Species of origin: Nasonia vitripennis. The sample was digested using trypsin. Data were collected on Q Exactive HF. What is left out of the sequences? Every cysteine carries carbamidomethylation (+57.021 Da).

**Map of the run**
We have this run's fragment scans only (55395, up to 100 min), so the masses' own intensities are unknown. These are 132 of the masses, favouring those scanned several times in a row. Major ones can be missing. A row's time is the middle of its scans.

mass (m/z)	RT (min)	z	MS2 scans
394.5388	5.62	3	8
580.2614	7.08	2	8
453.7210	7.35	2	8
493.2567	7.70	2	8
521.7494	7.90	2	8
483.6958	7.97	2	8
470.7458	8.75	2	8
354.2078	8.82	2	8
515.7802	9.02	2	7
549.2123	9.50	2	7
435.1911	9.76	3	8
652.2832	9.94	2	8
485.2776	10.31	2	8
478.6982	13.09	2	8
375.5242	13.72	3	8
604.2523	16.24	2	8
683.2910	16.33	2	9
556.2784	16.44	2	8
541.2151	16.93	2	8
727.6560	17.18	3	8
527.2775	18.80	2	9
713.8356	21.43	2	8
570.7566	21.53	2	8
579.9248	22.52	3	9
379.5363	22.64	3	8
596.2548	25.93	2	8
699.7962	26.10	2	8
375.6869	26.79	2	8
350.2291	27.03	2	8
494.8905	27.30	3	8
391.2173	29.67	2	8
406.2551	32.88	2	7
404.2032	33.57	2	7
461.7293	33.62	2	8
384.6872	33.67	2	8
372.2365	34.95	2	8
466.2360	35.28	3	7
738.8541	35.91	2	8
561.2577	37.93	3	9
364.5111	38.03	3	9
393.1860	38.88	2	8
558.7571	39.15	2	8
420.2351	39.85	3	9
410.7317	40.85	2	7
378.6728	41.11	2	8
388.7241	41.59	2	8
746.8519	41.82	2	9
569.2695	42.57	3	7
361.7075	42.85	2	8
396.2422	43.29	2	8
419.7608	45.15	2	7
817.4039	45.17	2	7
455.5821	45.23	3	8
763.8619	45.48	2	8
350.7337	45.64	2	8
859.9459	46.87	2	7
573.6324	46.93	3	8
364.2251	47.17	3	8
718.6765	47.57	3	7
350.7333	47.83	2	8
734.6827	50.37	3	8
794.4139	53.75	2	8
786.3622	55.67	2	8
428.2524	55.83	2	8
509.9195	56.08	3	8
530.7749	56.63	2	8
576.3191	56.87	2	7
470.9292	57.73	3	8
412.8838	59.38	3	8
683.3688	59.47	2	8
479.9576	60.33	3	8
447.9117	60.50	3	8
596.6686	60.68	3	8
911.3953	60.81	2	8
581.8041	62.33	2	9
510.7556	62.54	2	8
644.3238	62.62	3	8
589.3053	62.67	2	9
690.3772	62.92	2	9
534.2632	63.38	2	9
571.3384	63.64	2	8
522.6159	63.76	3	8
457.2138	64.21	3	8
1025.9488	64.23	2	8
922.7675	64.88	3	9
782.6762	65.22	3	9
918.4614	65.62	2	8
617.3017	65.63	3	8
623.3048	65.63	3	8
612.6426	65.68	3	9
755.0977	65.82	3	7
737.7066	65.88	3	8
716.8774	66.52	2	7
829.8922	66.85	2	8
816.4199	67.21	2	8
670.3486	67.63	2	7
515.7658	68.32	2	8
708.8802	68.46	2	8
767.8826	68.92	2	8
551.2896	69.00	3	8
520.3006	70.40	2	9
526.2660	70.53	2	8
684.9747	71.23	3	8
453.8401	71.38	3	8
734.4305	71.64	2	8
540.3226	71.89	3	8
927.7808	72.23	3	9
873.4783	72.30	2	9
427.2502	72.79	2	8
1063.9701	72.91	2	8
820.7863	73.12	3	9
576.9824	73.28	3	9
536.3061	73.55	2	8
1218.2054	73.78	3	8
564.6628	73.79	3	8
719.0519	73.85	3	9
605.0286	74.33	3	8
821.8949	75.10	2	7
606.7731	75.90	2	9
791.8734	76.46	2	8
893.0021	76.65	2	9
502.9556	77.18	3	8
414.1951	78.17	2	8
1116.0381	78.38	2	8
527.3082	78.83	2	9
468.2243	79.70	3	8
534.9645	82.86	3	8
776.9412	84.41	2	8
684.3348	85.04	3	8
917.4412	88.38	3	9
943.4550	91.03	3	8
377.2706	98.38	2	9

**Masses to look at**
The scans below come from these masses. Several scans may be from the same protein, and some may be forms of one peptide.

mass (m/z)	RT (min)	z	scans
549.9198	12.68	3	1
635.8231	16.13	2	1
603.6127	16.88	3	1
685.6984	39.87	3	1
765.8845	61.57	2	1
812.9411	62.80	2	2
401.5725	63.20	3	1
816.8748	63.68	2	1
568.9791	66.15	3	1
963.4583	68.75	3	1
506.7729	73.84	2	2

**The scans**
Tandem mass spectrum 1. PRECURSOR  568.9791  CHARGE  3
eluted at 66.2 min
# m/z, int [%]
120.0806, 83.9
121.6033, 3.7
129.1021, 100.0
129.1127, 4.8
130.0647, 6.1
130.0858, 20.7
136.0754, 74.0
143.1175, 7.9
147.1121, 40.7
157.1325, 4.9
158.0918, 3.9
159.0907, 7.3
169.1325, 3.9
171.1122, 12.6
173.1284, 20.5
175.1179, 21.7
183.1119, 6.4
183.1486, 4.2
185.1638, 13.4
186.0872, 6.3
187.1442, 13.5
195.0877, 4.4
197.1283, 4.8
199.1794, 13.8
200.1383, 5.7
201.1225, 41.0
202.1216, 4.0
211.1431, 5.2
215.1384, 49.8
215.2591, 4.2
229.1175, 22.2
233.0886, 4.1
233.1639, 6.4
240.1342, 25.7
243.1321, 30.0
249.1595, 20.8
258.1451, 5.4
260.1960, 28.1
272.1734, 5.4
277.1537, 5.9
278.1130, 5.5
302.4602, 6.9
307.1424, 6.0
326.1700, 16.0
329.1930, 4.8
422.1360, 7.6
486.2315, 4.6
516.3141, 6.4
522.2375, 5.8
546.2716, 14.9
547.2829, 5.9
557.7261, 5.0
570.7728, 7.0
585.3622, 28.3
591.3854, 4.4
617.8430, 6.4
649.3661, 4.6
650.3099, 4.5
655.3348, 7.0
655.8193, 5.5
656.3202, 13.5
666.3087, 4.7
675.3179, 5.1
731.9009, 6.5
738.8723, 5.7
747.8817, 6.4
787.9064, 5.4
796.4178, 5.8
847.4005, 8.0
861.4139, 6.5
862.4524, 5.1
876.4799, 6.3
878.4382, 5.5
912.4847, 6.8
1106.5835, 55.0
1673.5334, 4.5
Peak labels: y1 +K (147.1121); y2 +I (260.1960); y5 +PLD (585.3622); y9 (1106.5835); y10 2+ +K (617.8430); y12 2+ +VE (731.9009); y13 2+ +E (796.4178); b2 +IE (243.1321); y1-H2O (129.1021); y1-NH3 (130.0858); y13-NH3 2+ (787.9064); a2 (215.1384); internal PL-CO (183.1486); internal EV-CO (201.1225); internal PL (211.1431); internal EV (229.1175); internal EK-H2O (240.1342); internal EK (258.1451); internal NY (278.1130); internal PLD (326.1700); immonium F (120.0806); immonium Y (136.0754)
Candidates, best first:
- IEVEKPFNYPLDIK, almost certain, 99%

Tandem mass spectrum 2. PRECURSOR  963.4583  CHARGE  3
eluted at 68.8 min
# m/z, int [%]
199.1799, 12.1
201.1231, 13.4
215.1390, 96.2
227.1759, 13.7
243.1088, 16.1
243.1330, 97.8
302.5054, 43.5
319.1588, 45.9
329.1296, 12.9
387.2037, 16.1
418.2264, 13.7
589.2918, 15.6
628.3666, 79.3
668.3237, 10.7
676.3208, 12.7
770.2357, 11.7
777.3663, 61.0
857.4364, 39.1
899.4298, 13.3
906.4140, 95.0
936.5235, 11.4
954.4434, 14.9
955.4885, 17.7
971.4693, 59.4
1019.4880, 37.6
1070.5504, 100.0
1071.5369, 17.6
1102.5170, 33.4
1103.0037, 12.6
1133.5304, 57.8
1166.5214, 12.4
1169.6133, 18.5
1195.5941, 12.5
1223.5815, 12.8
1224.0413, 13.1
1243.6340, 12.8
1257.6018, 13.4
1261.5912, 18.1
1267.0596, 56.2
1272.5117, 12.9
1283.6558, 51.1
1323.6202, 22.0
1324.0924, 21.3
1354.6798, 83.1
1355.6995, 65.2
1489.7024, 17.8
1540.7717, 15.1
Peak labels: y5 (589.2918); y6 +S (676.3208); y7 +T (777.3663); y8 +E (906.4140); y9 +I (1019.4880); y10 +N (1133.5304); y11 +Q (1261.5912); y13 +EV (1489.7024); y20 2+ (1166.5214); y22 2+ +SN (1267.0596); y23 2+ +I (1323.6202); b2 +EI (243.1330); b6-H2O (668.3237); a2 (215.1390); internal IS (201.1231); internal QN (243.1088)
Candidates, best first:
- EIISNEGNEIHYEVQNIETSGEIDR, almost certain, 99%
Likely interfering peptide: LICSVANVVNNDPIVGDK, charge 2, m/z 964.00; its peaks: b2 (227.1759); y3 (319.1588); b3 (387.2037); y4 (418.2264); y9 (971.4693); y11 (1169.6133); y12 (1283.6558); y13 (1354.6798)

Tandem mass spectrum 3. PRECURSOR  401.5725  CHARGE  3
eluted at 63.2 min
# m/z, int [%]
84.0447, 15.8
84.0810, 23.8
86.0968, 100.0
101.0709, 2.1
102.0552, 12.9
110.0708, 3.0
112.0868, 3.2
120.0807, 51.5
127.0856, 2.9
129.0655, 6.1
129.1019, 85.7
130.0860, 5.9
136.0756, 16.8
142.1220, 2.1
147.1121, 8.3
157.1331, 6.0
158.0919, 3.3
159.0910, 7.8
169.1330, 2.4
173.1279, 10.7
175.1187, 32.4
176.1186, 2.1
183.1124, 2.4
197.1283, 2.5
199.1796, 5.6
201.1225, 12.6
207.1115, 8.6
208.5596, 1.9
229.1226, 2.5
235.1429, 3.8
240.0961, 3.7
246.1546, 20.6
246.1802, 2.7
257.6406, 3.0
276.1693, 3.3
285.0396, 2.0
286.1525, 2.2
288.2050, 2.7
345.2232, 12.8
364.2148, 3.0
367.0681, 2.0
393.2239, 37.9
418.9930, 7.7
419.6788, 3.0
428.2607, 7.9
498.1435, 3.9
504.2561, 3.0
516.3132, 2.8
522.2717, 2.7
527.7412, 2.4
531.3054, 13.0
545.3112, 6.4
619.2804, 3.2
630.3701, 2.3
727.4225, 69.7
Peak labels: y1 +R (175.1187); y2 +I (288.2050); y3 +G (345.2232); y4 +W (531.3054); y5 +V (630.3701); y6 +P (727.4225); y6 2+ (364.2148); y7 2+ +K (428.2607); y9 2+ +SF (545.3112); b2 +LS (201.1225); y1-NH3 (158.0919); y4-NH3 2+ (257.6406); b2-H2O (183.1124); a2 (173.1279); internal PV-CO (169.1330); internal PV (197.1283); internal FK (276.1693); internal VW (286.1525); immonium K-NH3 (84.0810); immonium L/I (86.0968); immonium R-NH3 (112.0868); immonium F (120.0807); immonium W (159.0910)
Candidates, best first:
- LSFKPVWGIR, almost certain, 99%

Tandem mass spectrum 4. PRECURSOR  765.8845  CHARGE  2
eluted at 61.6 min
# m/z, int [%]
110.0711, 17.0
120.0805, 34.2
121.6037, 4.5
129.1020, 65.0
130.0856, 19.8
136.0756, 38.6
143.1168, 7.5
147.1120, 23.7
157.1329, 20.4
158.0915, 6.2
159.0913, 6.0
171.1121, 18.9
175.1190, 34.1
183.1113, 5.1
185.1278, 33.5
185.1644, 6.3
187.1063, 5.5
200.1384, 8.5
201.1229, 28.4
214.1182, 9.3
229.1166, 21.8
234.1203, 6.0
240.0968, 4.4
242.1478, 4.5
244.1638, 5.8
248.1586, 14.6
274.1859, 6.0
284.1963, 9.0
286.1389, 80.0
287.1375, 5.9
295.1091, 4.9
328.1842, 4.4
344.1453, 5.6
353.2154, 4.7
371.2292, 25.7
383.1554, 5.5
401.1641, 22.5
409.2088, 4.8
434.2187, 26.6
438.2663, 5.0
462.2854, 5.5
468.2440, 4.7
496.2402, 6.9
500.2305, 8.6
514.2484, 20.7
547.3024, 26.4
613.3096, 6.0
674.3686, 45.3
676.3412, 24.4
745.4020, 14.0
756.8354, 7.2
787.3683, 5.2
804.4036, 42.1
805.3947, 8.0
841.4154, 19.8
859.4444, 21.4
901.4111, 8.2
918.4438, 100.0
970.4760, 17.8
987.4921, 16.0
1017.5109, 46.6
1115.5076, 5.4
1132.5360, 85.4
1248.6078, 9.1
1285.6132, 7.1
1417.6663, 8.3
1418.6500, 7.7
Peak labels: y1 +R (175.1190); y2 +V (274.1859); y3 +C (434.2187); y4 +L (547.3024); y5 +E (676.3412); y6 +Q (804.4036); y7 +N (918.4438); y8 +V (1017.5109); y9 +D (1132.5360); y12 +GDI (1417.6663); b2 +IG (171.1121); b3 +D (286.1389); b5 +ID (514.2484); y1-NH3 (158.0915); y6-NH3 (787.3683); y7-NH3 (901.4111); y9-NH3 (1115.5076); b5-H2O (496.2402); a2 (143.1168); internal DI-CO (201.1229); internal VN (214.1182); internal DI (229.1166); internal IDV (328.1842); internal DID (344.1453); internal GDID (401.1641)
Candidates, best first:
- IGDIDVNQELCVR, almost certain, 99%
Likely interfering peptide: ALVNFQNAPDTLTK, charge 2, m/z 766.41; its peaks: y1 (147.1120); b2 (185.1278); y2 (248.1586); b3 (284.1963); y6 (674.3686); y7 (745.4020); y8 (859.4444)

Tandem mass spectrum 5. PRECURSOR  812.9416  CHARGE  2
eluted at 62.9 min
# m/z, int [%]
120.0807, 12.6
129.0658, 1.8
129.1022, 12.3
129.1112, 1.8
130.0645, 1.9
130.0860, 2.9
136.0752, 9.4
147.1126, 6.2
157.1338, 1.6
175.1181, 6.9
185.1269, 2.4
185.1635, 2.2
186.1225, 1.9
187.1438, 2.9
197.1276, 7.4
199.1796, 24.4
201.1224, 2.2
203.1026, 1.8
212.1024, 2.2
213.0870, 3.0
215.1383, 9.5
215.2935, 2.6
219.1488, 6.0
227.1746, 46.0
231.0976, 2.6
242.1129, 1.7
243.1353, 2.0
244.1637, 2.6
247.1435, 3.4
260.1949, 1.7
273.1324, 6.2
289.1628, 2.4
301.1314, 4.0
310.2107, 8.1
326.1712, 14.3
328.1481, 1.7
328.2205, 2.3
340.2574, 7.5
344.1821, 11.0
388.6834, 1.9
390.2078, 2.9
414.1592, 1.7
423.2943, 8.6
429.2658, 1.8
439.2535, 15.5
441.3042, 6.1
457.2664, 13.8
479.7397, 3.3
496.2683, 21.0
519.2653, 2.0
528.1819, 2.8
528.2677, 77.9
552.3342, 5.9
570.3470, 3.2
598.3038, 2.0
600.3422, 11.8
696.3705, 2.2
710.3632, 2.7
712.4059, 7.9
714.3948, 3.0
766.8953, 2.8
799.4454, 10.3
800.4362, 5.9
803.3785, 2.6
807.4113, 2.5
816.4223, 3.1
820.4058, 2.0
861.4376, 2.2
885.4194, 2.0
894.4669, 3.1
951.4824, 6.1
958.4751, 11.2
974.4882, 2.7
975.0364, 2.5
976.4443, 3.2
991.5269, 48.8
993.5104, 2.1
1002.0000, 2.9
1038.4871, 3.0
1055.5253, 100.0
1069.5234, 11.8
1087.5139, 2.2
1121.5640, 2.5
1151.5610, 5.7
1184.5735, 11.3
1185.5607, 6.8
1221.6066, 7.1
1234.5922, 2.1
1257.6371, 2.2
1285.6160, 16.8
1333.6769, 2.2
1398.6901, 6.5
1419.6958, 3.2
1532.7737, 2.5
Peak labels: y1 +R (175.1181); y2 +N (289.1628); y3 +T (390.2078); y5 +PI (600.3422); y6 +N (714.3948); y8 +PM(ox) (958.4751); y8 2+ (479.7397); y9 +P (1055.5253); y9 2+ (528.2677); y10 +E (1184.5735); y11 +T (1285.6160); y12 +L (1398.6901); b2 +IL (227.1746); b3 +L (340.2574); b4 +T (441.3042); b5 +E (570.3470); y6-H2O (696.3705); y9-CH4SO (991.5269); y9-NH3 (1038.4871); y9-CH4SO 2+ (496.2683); y9-H2O 2+ (519.2653); b4-H2O (423.2943); b5-H2O (552.3342); a2 (199.1796); internal LT-CO (187.1438); internal LT-H2O (197.1276); internal TE-CO (203.1026); internal NP (212.1024); internal TE-H2O (213.0870); internal LT (215.1383); internal TE (231.0976); internal LLT-H2O (310.2107); internal LTE-H2O (326.1712); internal TEP (328.1481); internal LLT (328.2205); internal LTE (344.1821); internal LLTE (457.2664); immonium R (129.1112)
Candidates, best first:
- ILLTEPPM(ox)NPITNR, almost certain, 99%

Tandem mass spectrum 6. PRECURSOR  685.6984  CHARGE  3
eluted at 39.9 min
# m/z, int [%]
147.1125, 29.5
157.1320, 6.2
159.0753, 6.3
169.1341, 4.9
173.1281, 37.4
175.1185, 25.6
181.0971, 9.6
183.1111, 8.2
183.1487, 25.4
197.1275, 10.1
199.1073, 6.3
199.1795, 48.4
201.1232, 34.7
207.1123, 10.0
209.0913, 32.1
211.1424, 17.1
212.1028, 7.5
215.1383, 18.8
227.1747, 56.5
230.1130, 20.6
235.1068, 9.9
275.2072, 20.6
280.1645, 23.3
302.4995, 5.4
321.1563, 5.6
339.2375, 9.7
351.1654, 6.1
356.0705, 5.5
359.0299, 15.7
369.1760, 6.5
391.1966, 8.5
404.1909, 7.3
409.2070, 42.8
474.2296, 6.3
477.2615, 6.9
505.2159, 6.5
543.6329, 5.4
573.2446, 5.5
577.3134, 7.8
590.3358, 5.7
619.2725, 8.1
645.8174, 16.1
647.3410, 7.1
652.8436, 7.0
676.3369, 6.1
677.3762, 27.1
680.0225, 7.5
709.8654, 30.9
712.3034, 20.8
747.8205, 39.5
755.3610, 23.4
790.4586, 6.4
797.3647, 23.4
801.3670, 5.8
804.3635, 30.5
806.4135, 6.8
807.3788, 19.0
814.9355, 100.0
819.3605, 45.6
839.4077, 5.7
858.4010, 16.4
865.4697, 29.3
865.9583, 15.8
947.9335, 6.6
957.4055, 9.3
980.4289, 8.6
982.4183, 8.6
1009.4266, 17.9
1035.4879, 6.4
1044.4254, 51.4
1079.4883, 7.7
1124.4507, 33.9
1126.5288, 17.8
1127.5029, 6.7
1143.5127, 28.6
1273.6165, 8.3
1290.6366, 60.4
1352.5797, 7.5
Peak labels: y1 +K (147.1125); y2 +K (275.2072); y4 +SD (477.2615); y6 +SL (677.3762); y7 +L (790.4586); y11 (1290.6366); y11 2+ (645.8174); y12 2+ +K (709.8654); y14 2+ +PI (814.9355); y15 2+ +T (865.4697); y11-NH3 (1273.6165); y14-NH3 2+ (806.4135); b2-H2O (209.0913); b4-H2O (409.2070); a2 (199.1073); prec-NH3 3+ (680.0225); internal PIK (339.2375)
Candidates, best first:
- EPVTPIKPCENLSLSDKK, almost certain, 99%

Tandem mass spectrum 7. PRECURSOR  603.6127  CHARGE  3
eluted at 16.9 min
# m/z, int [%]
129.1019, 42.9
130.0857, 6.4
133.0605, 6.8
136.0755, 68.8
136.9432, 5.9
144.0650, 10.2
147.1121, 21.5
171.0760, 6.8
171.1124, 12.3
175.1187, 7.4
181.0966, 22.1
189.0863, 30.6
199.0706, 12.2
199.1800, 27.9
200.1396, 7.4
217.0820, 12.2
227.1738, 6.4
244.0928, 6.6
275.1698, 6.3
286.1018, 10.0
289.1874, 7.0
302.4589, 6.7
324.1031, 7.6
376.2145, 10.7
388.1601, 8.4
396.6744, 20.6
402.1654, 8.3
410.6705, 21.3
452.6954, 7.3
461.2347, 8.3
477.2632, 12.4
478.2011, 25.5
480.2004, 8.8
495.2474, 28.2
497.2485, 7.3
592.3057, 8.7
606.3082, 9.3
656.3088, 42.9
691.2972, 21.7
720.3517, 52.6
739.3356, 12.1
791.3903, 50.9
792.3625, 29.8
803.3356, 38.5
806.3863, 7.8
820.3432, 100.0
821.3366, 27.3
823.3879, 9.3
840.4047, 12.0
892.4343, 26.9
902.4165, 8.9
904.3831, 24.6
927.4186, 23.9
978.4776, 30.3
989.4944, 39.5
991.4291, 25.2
Peak labels: y1 +K (147.1121); y2 +Q (275.1698); y3 +T (376.2145); y4 +T (477.2632); y5 +E (606.3082); y6 +N (720.3517); y7 +A (791.3903); y8 +T (892.4343); y9 +P (989.4944); y9 2+ (495.2474); y14 2+ (823.3879); b2 +YC (324.1031); b3 +R (480.2004); b5 +PN (691.2972); b6 +E (820.3432); b6 2+ (410.6705); y1-H2O (129.1019); y1-NH3 (130.0857); y12-H2O 2+ (656.3088); b6-NH3 2+ (402.1654); internal NE (244.0928); internal RPNE (497.2485); immonium Y (136.0755)
Candidates, best first:
- YCRPNEPTANETTQK, almost certain, 99%

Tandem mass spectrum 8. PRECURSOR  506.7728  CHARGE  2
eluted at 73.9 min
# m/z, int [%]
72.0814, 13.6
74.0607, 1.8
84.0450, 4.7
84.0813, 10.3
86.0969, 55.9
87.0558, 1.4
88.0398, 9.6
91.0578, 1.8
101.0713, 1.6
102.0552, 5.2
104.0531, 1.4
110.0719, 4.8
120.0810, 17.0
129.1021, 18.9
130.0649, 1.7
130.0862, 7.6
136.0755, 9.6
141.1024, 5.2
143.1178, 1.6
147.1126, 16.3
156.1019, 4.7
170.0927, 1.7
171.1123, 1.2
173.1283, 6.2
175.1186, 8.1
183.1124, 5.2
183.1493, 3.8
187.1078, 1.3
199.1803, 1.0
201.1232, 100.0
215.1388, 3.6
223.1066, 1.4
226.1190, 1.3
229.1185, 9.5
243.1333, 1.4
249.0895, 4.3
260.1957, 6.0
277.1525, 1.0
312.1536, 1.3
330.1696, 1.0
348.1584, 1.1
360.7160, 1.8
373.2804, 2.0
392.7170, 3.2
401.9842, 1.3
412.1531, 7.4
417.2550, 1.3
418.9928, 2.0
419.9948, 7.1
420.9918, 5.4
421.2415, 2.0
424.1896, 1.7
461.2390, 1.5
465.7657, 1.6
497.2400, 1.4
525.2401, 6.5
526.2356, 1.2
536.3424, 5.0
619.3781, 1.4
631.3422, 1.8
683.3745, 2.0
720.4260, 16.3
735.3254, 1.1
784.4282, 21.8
Peak labels: y1 +K (147.1126); y2 +I (260.1957); y3 +L (373.2804); y4 +Y (536.3424); y5 +M(ox) (683.3745); y6 +T (784.4282); y6 2+ (392.7170); b2 +DI (229.1185); b3 +T (330.1696); y1-H2O (129.1021); y1-NH3 (130.0862); y5-CH4SO (619.3781); y6-CH4SO (720.4260); y6-CH4SO 2+ (360.7160); b3-H2O (312.1536); a1 (88.0398); a2 (201.1232); internal IT (215.1388); internal TM(ox) (249.0895); internal YL (277.1525); internal TM(ox)Y (412.1531); internal M(ox)YL (424.1896); internal ITM(ox)Y (525.2401); immonium T (74.0607); immonium K-NH3 (84.0813); immonium L/I (86.0969); immonium M (104.0531); immonium Y (136.0755)
Candidates, best first:
- DITM(ox)YLIK, almost certain, 99%

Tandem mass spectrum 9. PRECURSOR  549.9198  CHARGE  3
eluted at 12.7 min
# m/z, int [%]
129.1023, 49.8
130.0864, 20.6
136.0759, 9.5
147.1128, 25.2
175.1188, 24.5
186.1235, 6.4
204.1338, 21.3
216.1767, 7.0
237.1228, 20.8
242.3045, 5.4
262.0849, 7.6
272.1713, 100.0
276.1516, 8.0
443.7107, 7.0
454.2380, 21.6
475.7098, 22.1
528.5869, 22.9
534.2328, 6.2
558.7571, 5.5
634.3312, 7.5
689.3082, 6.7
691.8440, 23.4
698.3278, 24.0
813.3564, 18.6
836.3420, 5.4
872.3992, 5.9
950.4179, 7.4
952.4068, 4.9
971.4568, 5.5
Peak labels: y1 +K (147.1128); y2 +G (204.1338); y7 (813.3564); b4 (454.2380); b5 2+ +P (276.1516); b6 +M(ox) (698.3278); b8 +HD (950.4179); b8 2+ (475.7098); y1-H2O (129.1023); y1-NH3 (130.0864); y2-H2O (186.1235); b6-CH4SO (634.3312); prec-CH4SO 3+ (528.5869); immonium Y (136.0759)
Candidates, best first:
- RPEAPM(ox)HDETTYGK, almost certain, 99%

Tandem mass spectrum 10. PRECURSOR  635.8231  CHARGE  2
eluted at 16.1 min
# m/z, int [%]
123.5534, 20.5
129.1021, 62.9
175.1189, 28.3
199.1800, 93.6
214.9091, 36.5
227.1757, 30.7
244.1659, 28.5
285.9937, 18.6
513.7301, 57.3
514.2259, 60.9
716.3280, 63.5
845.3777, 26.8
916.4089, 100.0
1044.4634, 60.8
Peak labels: y1 +R (175.1189); y6 (716.3280); y7 +E (845.3777); y8 +A (916.4089); y9 +Q (1044.4634); b2 +LL (227.1757); y9-H2O 2+ (513.7301); y9-NH3 2+ (514.2259); a2 (199.1800)
Candidates, best first:
- LLQAESESTHR, almost certain, 99%

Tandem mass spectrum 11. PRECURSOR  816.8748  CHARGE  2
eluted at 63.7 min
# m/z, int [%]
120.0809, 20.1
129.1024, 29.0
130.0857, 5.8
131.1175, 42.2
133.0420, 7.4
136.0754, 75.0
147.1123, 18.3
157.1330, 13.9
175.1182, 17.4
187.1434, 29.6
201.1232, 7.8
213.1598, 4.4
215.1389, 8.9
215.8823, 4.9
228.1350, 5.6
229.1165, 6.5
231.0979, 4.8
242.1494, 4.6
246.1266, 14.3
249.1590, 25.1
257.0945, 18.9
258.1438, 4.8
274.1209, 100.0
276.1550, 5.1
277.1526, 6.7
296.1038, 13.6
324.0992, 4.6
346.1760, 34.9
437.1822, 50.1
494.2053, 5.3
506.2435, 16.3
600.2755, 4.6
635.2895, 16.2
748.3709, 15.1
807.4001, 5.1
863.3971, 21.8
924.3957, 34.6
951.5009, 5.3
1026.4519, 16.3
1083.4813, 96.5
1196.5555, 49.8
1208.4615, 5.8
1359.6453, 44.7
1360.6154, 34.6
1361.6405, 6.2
Peak labels: y1 +K (147.1123); y2 +E (276.1550); y4 +TE (506.2435); y5 +E (635.2895); y6 +I (748.3709); y7 +D (863.3971); y8 +Y (1026.4519); y9 +G (1083.4813); y10 +I (1196.5555); b2 +LC (274.1209); b3 +Y (437.1822); y1-H2O (129.1024); y1-NH3 (130.0857); y2-H2O (258.1438); a2 (246.1266); internal DI-CO (201.1232); internal DI (229.1165); internal ET (231.0979); internal YI-CO (249.1590); internal YI (277.1526); internal CY-CO (296.1038); internal CY (324.0992); internal CYIG (494.2053); immonium C(cam) (133.0420); immonium Y (136.0754)
Candidates, best first:
- LCYIGYDIETEEK, almost certain, 99%

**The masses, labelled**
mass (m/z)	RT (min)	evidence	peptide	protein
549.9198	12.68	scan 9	RPEAPM(ox)HDETTYGK	Uncharacterized protein (A0A7M6W5K6)
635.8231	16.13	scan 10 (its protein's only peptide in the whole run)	LLQAESESTHR	Palmitoyltransferase (A0A7M7QCT0) (rests on one peptide)
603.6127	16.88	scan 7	YCRPNEPTANETTQK	Uncharacterized protein (A0A7M6W5K6)
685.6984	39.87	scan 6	EPVTPIKPCENLSLSDKK	Uncharacterized protein (A0A7M6W5K6)
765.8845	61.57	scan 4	IGDIDVNQELCVR	Actin-related protein 2 (A0A7M7IVT2)
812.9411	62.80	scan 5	ILLTEPPM(ox)NPITNR	Actin-related protein 2 (A0A7M7IVT2)
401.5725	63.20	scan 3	LSFKPVWGIR	Uncharacterized protein (A0A7M6W5K6)
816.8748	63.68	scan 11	LCYIGYDIETEEK	Actin-related protein 2 (A0A7M7IVT2)
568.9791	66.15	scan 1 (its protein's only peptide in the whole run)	IEVEKPFNYPLDIK	Trafficking protein particle complex subunit (A0A7M7LK17) (rests on one peptide)
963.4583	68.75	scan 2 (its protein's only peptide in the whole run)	EIISNEGNEIHYEVQNIETSGEIDR	Rab GTPase-activating protein 1 (A0A7M7M1L7) (rests on one peptide)
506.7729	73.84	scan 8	DITM(ox)YLIK	Actin-related protein 2 (A0A7M7IVT2)

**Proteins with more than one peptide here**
- Scans 3, 6, 7 and 9: 4 peptides of Uncharacterized protein (A0A7M6W5K6). These scans cover residues 99-108, 188-202, 226-239 and 282-299 of its 474 residues.
- Scans 4, 5, 8 and 11: 4 peptides of Actin-related protein 2 (100114960, A0A7M7IVT2). These scans cover residues 47-59, 119-132, 200-207 and 232-244 of its 406 residues.